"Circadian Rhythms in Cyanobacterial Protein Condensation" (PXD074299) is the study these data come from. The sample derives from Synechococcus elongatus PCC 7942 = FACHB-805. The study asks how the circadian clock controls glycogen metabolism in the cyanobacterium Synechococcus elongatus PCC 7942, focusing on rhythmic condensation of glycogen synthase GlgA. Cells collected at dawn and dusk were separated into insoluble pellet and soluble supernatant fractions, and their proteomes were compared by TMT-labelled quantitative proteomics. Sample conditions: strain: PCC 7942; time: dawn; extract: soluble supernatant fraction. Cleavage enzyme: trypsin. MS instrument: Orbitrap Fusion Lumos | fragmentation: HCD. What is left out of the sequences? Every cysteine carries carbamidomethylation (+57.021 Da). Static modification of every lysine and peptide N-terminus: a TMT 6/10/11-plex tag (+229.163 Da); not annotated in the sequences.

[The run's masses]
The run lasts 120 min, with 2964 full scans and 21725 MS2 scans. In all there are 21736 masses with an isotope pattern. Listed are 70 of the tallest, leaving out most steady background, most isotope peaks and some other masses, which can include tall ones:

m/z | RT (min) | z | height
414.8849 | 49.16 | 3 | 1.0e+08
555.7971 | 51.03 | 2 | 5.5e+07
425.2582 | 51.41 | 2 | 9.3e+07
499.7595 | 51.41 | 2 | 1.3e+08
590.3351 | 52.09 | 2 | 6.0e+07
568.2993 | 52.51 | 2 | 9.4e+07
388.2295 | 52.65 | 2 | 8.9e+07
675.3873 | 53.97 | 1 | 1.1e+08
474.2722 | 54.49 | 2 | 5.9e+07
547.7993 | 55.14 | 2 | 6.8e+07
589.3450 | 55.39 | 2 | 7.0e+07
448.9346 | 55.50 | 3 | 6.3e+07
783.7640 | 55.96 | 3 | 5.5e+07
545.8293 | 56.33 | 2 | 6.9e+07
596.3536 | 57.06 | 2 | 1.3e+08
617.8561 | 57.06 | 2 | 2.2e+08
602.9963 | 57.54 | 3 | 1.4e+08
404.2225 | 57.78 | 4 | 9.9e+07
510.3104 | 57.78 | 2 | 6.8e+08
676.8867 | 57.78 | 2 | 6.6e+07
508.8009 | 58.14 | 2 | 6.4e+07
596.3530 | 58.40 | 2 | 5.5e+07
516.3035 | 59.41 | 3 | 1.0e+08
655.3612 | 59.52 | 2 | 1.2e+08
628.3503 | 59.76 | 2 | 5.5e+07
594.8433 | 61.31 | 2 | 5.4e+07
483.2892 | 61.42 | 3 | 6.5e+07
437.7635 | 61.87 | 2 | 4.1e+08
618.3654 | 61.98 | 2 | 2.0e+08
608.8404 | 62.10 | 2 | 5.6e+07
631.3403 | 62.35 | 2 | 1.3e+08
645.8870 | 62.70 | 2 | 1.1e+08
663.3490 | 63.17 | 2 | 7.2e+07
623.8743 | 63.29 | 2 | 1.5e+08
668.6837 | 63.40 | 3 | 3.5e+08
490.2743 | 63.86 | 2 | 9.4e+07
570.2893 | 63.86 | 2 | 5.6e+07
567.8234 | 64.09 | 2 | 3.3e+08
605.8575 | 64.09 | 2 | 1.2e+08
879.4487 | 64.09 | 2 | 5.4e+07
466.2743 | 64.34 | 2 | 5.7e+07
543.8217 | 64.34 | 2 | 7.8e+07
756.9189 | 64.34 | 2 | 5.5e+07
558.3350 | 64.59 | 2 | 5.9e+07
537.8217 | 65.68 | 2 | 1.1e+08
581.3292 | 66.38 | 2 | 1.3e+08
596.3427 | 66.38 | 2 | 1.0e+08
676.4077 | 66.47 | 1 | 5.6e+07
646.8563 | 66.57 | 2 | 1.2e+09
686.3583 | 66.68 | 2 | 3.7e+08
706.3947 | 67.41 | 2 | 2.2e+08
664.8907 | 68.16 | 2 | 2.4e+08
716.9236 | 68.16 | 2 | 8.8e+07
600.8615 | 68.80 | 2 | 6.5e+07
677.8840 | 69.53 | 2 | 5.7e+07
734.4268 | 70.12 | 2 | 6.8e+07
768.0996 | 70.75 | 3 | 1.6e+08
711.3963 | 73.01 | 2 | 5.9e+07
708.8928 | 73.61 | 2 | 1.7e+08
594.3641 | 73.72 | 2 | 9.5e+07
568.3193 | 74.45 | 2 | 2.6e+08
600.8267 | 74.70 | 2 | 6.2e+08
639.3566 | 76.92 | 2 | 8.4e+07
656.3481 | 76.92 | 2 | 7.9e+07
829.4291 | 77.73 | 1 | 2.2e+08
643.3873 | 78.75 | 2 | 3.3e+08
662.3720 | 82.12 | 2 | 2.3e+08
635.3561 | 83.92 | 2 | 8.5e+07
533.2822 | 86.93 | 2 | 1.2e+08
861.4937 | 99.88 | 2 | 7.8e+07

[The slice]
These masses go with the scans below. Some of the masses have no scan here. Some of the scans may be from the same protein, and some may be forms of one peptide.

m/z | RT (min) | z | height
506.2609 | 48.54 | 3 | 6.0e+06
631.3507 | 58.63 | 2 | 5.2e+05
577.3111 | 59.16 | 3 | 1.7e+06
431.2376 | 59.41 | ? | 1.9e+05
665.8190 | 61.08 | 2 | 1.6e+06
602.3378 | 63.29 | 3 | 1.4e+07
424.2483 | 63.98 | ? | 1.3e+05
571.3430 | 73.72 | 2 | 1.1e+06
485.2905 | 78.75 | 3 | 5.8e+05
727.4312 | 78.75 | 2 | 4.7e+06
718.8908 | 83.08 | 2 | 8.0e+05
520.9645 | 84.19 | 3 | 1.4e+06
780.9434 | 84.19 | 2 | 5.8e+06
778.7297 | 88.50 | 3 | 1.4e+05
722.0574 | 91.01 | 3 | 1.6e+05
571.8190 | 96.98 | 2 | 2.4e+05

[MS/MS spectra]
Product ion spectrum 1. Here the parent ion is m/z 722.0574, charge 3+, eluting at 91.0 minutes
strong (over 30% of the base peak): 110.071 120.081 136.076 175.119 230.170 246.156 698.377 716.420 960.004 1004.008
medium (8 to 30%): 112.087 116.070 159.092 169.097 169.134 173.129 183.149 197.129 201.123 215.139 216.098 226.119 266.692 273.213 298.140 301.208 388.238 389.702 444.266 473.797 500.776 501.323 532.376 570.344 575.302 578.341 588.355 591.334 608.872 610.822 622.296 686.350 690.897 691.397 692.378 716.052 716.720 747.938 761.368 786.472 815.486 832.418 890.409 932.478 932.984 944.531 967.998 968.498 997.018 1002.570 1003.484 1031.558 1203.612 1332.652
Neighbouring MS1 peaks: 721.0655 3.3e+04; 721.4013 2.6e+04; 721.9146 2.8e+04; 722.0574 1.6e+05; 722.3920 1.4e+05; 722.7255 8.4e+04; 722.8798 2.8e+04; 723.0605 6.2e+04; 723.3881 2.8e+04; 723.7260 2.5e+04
Matched peaks: {"Imm-R-17": 112.087, "Imm-F": 120.081, "internal SL-28": 173.129, "internal SL": 201.123, "internal SQ": 216.098, "tag ion": 230.170, "y2": 246.156, "a1": 273.213, "b1": 301.208, "b2": 388.238, "y6^2+": 389.702, "b3": 501.323, "b4-18": 570.344, "b4": 588.355, "y10^2+": 610.822, "y5": 622.296, "p-18^3+": 716.052, "b5": 716.420, "y6-17": 761.368, "b6": 815.486, "y14^2+": 832.418, "y7-17": 890.409, "y16^2+": 932.478, "y16^2+ isotope": 932.984, "b7": 944.531, "b15^2+": 960.004, "y8-17": 1003.484, "b8": 1031.558, "y10-17": 1203.612, "y11-17": 1332.652}
Top hit: ASLSQVESLLERFNDRA
Est. probability: 99%
Source protein: Glutaredoxin 2 (Synpcc7942_1485, Q31N54)

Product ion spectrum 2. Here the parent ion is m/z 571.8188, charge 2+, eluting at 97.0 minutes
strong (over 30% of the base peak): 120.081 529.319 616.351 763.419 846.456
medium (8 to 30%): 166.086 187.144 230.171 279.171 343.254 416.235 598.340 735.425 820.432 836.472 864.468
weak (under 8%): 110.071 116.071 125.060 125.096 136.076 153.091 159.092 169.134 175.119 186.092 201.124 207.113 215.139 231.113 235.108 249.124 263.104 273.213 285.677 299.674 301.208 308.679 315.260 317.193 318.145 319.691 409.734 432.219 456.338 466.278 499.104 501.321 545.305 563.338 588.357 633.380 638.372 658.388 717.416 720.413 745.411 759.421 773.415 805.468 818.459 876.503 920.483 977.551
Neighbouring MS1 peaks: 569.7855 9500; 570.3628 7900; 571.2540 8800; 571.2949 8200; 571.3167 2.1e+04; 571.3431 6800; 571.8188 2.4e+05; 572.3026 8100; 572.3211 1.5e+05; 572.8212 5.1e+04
Matched peaks: {"Imm-F": 120.081, "y1": 166.086, "internal TL-28": 187.144, "internal LS": 201.124, "internal SF-28": 207.113, "internal TL": 215.139, "tag ion": 230.171, "internal FT-18": 231.113, "internal SF": 235.108, "internal FT": 249.124, "a1": 273.213, "y2": 279.171, "b1": 301.208, "b2": 416.235, "a3": 501.321, "b3": 529.319, "a4": 588.357, "b4-18": 598.340, "b4": 616.351, "a5": 735.425, "b5-18": 745.411, "b5": 763.419, "a6": 836.472, "b6-18": 846.456, "b6": 864.468, "b7": 977.551}
Top hit: ADLSFTLF
Est. probability: 99%
Source protein: PKHD-type hydroxylase Synpcc7942_0015 (Synpcc7942_0015, Q31SC2)

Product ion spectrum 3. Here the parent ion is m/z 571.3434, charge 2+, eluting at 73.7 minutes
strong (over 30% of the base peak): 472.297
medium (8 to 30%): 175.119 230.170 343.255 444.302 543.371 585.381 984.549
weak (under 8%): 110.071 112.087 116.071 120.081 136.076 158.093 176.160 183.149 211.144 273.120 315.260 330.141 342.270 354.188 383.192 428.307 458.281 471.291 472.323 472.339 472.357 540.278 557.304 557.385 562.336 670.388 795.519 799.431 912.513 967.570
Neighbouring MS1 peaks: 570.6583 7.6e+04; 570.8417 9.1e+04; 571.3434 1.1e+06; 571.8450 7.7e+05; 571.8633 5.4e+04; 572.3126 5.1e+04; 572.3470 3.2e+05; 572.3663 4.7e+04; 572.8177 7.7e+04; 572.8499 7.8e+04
Matched peaks: {"Imm-R-17": 112.087, "y1-17": 158.093, "y1": 175.119, "internal LP-28": 183.149, "internal LP": 211.144, "tag ion": 230.170, "y2-17": 273.120, "a1": 315.260, "y3-17": 330.141, "b1": 343.255, "internal PLGD": 383.192, "a2": 444.302, "b2": 472.297, "y5-17": 540.278, "y5": 557.304, "a3": 557.385, "p-18^2+": 562.336, "b3": 585.381, "y6": 670.388, "b5": 795.519, "y7": 799.431, "b7": 967.570}
Top hit: LELPLGDR
Est. probability: 99%
Source protein: Arginine biosynthesis bifunctional protein ArgJ (argJ, Q5MZY1)

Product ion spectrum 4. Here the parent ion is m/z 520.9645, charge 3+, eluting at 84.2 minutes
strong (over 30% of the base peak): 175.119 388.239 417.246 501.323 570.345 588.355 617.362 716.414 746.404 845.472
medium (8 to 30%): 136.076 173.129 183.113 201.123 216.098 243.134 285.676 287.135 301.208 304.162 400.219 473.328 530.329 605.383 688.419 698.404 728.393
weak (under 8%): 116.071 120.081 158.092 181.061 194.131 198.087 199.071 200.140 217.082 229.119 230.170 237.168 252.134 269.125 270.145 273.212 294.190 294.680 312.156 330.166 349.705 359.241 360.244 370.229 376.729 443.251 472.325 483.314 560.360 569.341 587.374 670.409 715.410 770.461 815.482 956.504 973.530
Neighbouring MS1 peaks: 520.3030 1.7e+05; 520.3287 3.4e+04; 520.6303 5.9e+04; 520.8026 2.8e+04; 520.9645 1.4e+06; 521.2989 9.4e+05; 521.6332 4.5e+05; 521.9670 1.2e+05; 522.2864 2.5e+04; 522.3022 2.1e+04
Against scan 1, this peptide measures about 603.28 Da lighter. Recurring here: that scan's b1, b2, b3, b4, b5 and b6.
Matched peaks: {"y1-17": 158.092, "internal SL-28": 173.129, "y1": 175.119, "internal SL-18": 183.113, "internal SQ-18": 198.087, "internal ES-18": 199.071, "internal SL": 201.123, "internal SQ": 216.098, "internal ES": 217.082, "internal VE": 229.119, "tag ion": 230.170, "internal LE": 243.134, "a1": 273.212, "y2-17": 287.135, "b1": 301.208, "y2": 304.162, "internal ESL-18": 312.156, "internal ESL": 330.166, "a2": 360.244, "b2-18": 370.229, "b2": 388.239, "y3-17": 400.219, "y3": 417.246, "internal ESLL": 443.251, "a3": 473.328, "b3-18": 483.314, "b3": 501.323, "y4": 530.329, "a4": 560.360, "b4-18": 570.345, "b4": 588.355, "y5": 617.362, "a5": 688.419, "b5-18": 698.404, "b5": 716.414, "y6-18": 728.393, "y6": 746.404, "b6": 815.482, "y7": 845.472, "y8-17": 956.504, "y8": 973.530}
Top hit: ASLSQVESLLER
Est. probability: 99%
Source protein: Glutaredoxin 2 (Synpcc7942_1485, Q31N54)

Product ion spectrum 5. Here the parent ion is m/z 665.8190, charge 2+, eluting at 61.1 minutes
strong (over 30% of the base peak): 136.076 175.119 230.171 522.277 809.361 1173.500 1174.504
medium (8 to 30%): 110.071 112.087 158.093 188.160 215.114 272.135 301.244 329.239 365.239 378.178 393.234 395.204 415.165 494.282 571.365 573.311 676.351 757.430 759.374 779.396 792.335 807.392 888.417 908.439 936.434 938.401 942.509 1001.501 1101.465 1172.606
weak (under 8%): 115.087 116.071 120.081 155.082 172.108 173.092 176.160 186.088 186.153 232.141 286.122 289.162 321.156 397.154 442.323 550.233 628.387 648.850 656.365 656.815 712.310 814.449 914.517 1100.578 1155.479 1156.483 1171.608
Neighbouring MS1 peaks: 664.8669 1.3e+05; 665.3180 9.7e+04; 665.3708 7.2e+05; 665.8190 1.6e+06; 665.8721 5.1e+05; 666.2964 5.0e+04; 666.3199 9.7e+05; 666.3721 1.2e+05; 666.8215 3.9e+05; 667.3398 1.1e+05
Matched peaks: {"Imm-R-17": 112.087, "Imm-Y": 136.076, "internal PG": 155.082, "y1-17": 158.093, "y1": 175.119, "y2-17": 215.114, "tag ion": 230.171, "y2": 232.141, "internal PGM": 286.122, "a1": 365.239, "y3-17": 378.178, "b1": 393.234, "y3": 395.204, "internal EPGM": 415.165, "a2": 494.282, "b2": 522.277, "p-18^2+": 656.815, "b4": 676.351, "y6": 712.310, "a5": 779.396, "y7-17": 792.335, "b5": 807.392, "y7": 809.361, "a6": 908.439, "b6": 936.434, "y8": 938.401}
Top hit: YEPGMEYGR
Est. probability: 99%
Source protein: PKHD-type hydroxylase Synpcc7942_0015 (Synpcc7942_0015, Q31SC2)

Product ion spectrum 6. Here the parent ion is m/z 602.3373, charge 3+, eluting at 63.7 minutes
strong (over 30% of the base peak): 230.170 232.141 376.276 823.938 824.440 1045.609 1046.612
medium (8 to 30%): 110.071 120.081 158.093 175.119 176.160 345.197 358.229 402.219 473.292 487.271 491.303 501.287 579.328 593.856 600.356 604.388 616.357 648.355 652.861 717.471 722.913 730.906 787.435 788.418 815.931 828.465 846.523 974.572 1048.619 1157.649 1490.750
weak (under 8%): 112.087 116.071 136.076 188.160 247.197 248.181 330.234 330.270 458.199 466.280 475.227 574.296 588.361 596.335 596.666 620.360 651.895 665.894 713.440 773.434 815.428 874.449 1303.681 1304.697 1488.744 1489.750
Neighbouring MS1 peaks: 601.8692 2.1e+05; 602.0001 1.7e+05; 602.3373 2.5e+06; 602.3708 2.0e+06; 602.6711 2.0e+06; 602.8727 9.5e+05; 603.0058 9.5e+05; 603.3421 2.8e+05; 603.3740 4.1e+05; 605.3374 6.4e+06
Matched peaks: {"Imm-R-17": 112.087, "Imm-F": 120.081, "y1-17": 158.093, "y1": 175.119, "tag ion": 230.170, "y2": 232.141, "b1": 345.197, "b2": 402.219, "y4-17": 458.199, "y6^2+": 466.280, "a3": 473.292, "y4": 475.227, "b3": 501.287, "y5": 574.296, "y8^2+": 579.328, "p-18^3+": 596.335, "p-17^3+": 596.666, "b7^2+": 616.357, "a4": 620.360, "b4": 648.355, "y9^2+": 652.861, "b8^2+": 665.894, "b9^2+": 722.913, "y11^2+": 730.906, "b10^2+": 787.435, "b6": 874.449, "y8": 1157.649}
Top hit: DGVFPEKVNEGR
Est. probability: 99%
Source protein: Photosystem I reaction center subunit II (psaD, P23076)

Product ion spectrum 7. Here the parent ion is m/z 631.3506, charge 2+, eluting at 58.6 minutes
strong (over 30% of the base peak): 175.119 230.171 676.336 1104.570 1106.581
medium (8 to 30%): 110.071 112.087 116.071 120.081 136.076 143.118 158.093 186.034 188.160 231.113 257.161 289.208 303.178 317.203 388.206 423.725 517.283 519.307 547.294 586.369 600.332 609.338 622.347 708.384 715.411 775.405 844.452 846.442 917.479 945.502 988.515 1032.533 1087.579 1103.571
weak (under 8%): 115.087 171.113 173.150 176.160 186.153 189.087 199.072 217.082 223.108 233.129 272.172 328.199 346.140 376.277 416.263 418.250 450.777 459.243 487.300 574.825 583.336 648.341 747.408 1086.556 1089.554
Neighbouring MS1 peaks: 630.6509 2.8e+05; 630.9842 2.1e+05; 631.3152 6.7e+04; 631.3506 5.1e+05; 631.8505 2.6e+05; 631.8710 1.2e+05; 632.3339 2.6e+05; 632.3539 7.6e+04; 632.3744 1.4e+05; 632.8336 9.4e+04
Matched peaks: {"Imm-R-17": 112.087, "internal VA-28": 143.118, "y1-17": 158.093, "internal VA": 171.113, "y1": 175.119, "tag ion": 230.171, "y2-17": 257.161, "a1": 289.208, "b1": 317.203, "y3-17": 328.199, "y4": 416.263, "b2": 418.250, "y5": 487.300, "b3": 547.294, "y6": 586.369, "p-18^2+": 622.347, "a4": 648.341, "b4": 676.336, "y7": 715.411, "a5": 747.408, "b5": 775.405, "y8": 844.452, "b6": 846.442, "b7": 917.479, "y9": 945.502, "b8": 988.515, "b9": 1087.579}
Top hit: STEEVAAAVR
Est. probability: 99%
Source protein: Glycolate oxidase subunit GlcD (Synpcc7942_0276, Q31RL1)

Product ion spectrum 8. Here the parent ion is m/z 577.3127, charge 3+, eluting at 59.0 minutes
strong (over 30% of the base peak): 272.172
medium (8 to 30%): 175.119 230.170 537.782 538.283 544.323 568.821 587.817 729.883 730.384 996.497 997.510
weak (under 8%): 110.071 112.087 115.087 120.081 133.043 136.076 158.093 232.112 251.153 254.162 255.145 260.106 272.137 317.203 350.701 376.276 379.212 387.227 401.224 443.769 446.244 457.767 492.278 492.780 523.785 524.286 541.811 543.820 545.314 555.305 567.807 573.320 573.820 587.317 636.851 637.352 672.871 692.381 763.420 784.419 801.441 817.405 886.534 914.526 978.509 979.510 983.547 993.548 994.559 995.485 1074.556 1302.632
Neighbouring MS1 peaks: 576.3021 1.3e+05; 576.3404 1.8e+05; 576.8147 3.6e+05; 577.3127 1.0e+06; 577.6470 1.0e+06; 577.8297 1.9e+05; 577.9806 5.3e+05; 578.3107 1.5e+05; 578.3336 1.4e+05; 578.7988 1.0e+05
Matched peaks: {"Imm-R-17": 112.087, "Imm-C(cam)": 133.043, "y1-17": 158.093, "y1": 175.119, "tag ion": 230.170, "internal CV-28": 232.112, "b2^2+": 251.153, "y2-18": 254.162, "y2-17": 255.145, "internal CV": 260.106, "y2": 272.172, "b4^2+": 350.701, "b5^2+": 401.224, "b6^2+": 457.767, "b7^2+": 537.782, "b7^2+ isotope": 538.283, "b3-17": 555.305, "b8^2+": 587.317, "b8^2+ isotope": 587.817, "b9^2+": 636.851, "b11^2+": 729.883, "b5-17": 784.419, "b5": 801.441, "a6": 886.534, "b6": 914.526, "b7": 1074.556}
Top hit: RDAQTICVVADPR
Est. probability: 99%
Source protein: Recombination protein RecR (recR, Q31NH0)

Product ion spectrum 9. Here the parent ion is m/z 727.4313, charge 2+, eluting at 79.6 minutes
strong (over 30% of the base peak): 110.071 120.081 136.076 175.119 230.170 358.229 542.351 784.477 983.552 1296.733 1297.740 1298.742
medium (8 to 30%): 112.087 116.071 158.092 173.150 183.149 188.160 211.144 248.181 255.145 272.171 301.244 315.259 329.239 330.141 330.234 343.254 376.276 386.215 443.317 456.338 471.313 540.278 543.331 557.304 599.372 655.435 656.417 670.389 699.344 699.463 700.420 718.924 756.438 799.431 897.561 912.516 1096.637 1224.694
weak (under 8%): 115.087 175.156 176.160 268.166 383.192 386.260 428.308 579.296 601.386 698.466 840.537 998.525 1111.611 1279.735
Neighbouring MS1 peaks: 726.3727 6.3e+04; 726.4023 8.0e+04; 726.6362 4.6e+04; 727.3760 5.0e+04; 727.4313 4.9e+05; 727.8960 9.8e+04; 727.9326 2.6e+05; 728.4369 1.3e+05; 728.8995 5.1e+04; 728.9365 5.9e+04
Relative to scan 3, this peptide measures about 312.18 Da heavier. The peaks in common include that scan's y1, y5, y6 and y7. Moved by the same mass: scan 3's b1 to 655.435 (b4 here), b2 to 784.477 (b5 here), b3 to 897.561 (b6 here).
Matched peaks: {"Imm-R-17": 112.087, "y1-17": 158.092, "y1": 175.119, "internal LP-28": 183.149, "internal LP": 211.144, "tag ion": 230.170, "internal PLG": 268.166, "y3-17": 330.141, "a1": 330.234, "b1": 358.229, "internal PLGD": 383.192, "a2": 443.317, "b2": 471.313, "y5-17": 540.278, "b3": 542.351, "y5": 557.304, "b4": 655.435, "y6": 670.389, "p-17^2+": 718.924, "b5": 784.477, "y7": 799.431, "b6": 897.561, "y8": 912.516, "y9": 983.552, "y10": 1096.637}
Top hit: QIALELPLGDR
Est. probability: 99%
Source protein: Arginine biosynthesis bifunctional protein ArgJ (argJ, Q5MZY1)

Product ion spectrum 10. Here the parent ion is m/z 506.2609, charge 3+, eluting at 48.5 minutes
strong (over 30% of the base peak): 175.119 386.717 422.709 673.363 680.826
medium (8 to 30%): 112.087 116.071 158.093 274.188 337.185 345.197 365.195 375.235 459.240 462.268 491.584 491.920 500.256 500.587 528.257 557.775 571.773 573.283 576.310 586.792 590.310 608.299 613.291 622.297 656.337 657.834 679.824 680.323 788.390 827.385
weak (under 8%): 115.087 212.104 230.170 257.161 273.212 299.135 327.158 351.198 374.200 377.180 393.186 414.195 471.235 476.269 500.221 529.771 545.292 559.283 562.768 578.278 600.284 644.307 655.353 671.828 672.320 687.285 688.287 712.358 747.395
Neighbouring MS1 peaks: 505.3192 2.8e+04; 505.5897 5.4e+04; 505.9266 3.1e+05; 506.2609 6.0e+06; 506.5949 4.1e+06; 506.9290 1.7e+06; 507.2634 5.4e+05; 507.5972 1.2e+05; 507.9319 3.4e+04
Matched peaks: {"Imm-R-17": 112.087, "y1-17": 158.093, "y1": 175.119, "internal PN": 212.104, "tag ion": 230.170, "y2-17": 257.161, "y2": 274.188, "internal PNS": 299.135, "y6^2+": 337.185, "b1": 345.197, "b4^2+": 365.195, "y3": 375.235, "b5-17^2+": 414.195, "b5^2+": 422.709, "b2": 459.240, "y4": 462.268, "b6^2+": 471.235, "internal NNRD": 500.221, "p-18^3+": 500.256, "p-17^3+": 500.587, "b7^2+": 528.257, "y9^2+": 529.771, "a3": 545.292, "y5-17": 559.283, "b8-18^2+": 562.768, "b8^2+": 571.773, "b3": 573.283, "y5": 576.310, "y10-17^2+": 578.278, "y10^2+": 586.792, "b9-18^2+": 613.291, "b9^2+": 622.297, "y6-18": 655.353, "y6-17": 656.337, "b10^2+": 671.828, "b10^2+ isotope": 672.320, "y6": 673.363, "b4-17": 712.358, "y7": 788.390, "b5-17": 827.385}
Top hit: DNNRDPNSTVR
Est. probability: 99%
Source protein: Uncharacterized serine protease syc0938_d (syc0938_d, P05676)

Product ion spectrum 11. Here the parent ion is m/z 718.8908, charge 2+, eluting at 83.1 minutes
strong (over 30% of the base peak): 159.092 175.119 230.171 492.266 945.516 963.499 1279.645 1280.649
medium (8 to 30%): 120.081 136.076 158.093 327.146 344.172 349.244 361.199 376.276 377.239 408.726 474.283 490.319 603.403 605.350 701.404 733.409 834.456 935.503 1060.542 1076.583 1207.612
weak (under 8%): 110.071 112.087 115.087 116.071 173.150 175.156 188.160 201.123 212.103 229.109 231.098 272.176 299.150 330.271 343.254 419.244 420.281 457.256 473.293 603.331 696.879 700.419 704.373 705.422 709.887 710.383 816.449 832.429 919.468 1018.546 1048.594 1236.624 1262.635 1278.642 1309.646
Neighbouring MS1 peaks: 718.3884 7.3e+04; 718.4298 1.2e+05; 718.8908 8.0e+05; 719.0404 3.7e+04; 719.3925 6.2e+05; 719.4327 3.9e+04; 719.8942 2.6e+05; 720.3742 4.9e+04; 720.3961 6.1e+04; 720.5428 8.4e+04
Matched peaks: {"Imm-R-17": 112.087, "Imm-F": 120.081, "y1-17": 158.093, "Imm-W": 159.092, "y1": 175.119, "tag ion": 230.171, "internal TE": 231.098, "y2-17": 344.172, "a1": 349.244, "y2": 361.199, "b1": 377.239, "y3-17": 457.256, "y3": 474.283, "b2": 492.266, "y4": 603.331, "b3": 605.350, "y5": 704.373, "a4": 705.422, "p-18^2+": 709.887, "p-17^2+": 710.383, "b4": 733.409, "b5-18": 816.449, "y6": 832.429, "b5": 834.456, "a6": 935.503, "y7": 945.516, "b6": 963.499, "a7": 1048.594, "y8": 1060.542, "b7": 1076.583}
Top hit: FDLQTEIWR
Est. probability: 99%
Source protein: Uncharacterized protein (Synpcc7942_1321, Q31NL8)

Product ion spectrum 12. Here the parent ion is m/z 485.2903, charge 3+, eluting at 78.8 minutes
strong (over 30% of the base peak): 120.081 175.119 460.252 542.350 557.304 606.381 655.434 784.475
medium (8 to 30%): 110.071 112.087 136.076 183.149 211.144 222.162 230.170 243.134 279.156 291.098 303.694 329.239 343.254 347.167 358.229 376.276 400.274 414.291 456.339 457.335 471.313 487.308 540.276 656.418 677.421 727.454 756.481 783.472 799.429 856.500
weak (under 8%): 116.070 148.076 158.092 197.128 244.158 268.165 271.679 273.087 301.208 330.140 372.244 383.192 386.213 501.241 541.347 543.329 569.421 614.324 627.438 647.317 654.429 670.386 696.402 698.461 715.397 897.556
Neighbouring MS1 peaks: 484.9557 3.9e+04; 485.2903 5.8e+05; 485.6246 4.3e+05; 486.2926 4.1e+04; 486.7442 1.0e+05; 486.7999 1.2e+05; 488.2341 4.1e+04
The same neutral mass as scan 9, at another charge. The peaks in common include that scan's b3, b4, b5, b6, y1, y5, y6 and y7.
Matched peaks: {"Imm-R-17": 112.087, "y1-17": 158.092, "y1": 175.119, "internal LP-28": 183.149, "internal LP": 211.144, "tag ion": 230.170, "internal LE": 243.134, "internal PLG": 268.165, "y5^2+": 279.156, "y3-17": 330.140, "y3": 347.167, "b1": 358.229, "internal PLGD": 383.192, "y4": 460.252, "b2": 471.313, "y5-17": 540.276, "b3": 542.350, "y5": 557.304, "a4": 627.438, "b4": 655.434, "y6": 670.386, "a5": 756.481, "b5": 784.475, "y7": 799.429, "b6": 897.556}
Top hit: QIALELPLGDR
Est. probability: 99%
Source protein: Arginine biosynthesis bifunctional protein ArgJ (argJ, Q5MZY1)

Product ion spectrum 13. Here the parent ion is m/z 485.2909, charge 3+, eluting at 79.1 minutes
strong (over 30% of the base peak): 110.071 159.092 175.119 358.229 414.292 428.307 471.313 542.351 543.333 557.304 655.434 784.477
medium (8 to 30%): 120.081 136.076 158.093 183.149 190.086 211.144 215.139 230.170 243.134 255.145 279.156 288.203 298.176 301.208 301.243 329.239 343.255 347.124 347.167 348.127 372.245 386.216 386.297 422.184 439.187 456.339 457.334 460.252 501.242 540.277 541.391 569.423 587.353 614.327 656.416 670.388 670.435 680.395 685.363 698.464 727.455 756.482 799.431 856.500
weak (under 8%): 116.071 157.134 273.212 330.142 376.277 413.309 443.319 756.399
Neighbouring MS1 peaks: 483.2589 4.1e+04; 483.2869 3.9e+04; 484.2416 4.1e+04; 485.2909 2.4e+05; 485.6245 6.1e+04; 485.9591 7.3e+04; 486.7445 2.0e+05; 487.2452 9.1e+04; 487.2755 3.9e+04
The same precursor as scan 12 and at about the same time. The peaks in common include that scan's b5, y1, y3, y4, y5, y5^2+, y6 and y7.
Matched peaks: {"y1-17": 158.093, "y1": 175.119, "tag ion": 230.170, "y5^2+": 279.156, "y3-17": 330.142, "y3": 347.167, "b1": 358.229, "a2": 443.319, "y4": 460.252, "b2": 471.313, "y5-17": 540.277, "b3": 542.351, "y5": 557.304, "b4": 655.434, "y6": 670.388, "a5": 756.482, "b5": 784.477, "y7": 799.431}
Top hit: QIALELPLGDR
Est. probability: 99%
Source protein: Arginine biosynthesis bifunctional protein ArgJ (argJ, Q5MZY1)

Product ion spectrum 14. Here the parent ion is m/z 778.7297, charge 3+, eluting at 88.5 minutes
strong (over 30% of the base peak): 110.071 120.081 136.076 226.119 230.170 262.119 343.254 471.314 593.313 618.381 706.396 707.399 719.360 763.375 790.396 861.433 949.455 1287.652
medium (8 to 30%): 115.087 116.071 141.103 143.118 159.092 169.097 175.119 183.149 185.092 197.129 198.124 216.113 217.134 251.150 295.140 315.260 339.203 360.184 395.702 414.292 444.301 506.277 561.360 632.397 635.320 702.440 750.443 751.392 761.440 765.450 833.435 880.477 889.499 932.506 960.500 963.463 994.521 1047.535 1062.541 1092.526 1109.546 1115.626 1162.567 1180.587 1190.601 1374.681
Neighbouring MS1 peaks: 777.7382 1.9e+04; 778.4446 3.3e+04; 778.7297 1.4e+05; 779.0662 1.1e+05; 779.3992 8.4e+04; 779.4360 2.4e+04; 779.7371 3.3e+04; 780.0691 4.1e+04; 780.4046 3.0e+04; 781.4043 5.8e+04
Matched peaks: {"Imm-W": 159.092, "y1": 175.119, "tag ion": 230.170, "a1": 315.260, "internal PQL": 339.203, "b1": 343.254, "b2": 444.301, "y4": 506.277, "y5": 635.320, "b4": 719.360, "y6": 763.375, "b5": 790.396, "a6": 833.435, "b6": 861.433, "a7": 932.506, "y7": 949.455, "b7": 960.500, "b8": 1047.535, "y8": 1062.541, "y9": 1190.601, "y10": 1287.652, "y11": 1374.681}
Top hit: ITCDAAVSPQLWQEMLSR
Est. probability: 99%
Source protein: Arginine biosynthesis bifunctional protein ArgJ (argJ, Q5MZY1)

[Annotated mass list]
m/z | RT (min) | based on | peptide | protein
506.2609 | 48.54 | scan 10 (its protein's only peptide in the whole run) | DNNRDPNSTVR | syc0938_d (rests on one peptide)
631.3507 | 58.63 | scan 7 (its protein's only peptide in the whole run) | STEEVAAAVR | Glycolate oxidase subunit GlcD (Q31RL1) (rests on one peptide)
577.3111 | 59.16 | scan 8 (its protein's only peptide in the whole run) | RDAQTICVVADPR | recR (rests on one peptide)
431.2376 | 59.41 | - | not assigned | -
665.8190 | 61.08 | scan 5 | YEPGMEYGR | Synpcc7942_0015
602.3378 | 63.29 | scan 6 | DGVFPEKVNEGR | psaD
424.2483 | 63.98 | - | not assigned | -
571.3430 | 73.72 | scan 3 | LELPLGDR | argJ
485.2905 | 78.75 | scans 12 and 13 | QIALELPLGDR | argJ
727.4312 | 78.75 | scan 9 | QIALELPLGDR | argJ
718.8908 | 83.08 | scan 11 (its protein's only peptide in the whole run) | FDLQTEIWR | Uncharacterized protein (Q31NL8) (rests on one peptide)
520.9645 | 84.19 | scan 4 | ASLSQVESLLER | Glutaredoxin 2 (Q31N54)
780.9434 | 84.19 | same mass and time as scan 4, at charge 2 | ASLSQVESLLER | Glutaredoxin 2 (Q31N54)
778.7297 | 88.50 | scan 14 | ITCDAAVSPQLWQEMLSR | argJ
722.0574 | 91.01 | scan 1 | ASLSQVESLLERFNDRA | Glutaredoxin 2 (Q31N54)
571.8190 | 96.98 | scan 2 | ADLSFTLF | Synpcc7942_0015

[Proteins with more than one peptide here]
- Scans 1 and 4: 2 peptides of Glutaredoxin 2 (Synpcc7942_1485, Q31N54). These scans cover residues 72-88 of its 88 residues.
- Scans 2 and 5: 2 peptides of PKHD-type hydroxylase Synpcc7942_0015 (Synpcc7942_0015, Q31SC2). These scans cover residues 87-95 and 111-118 of its 223 residues.
- Scans 3, 9, 12, 13 and 14: 3 peptides of Arginine biosynthesis bifunctional protein ArgJ (argJ, Q5MZY1). These scans cover residues 163-173 and 198-215 of its 415 residues.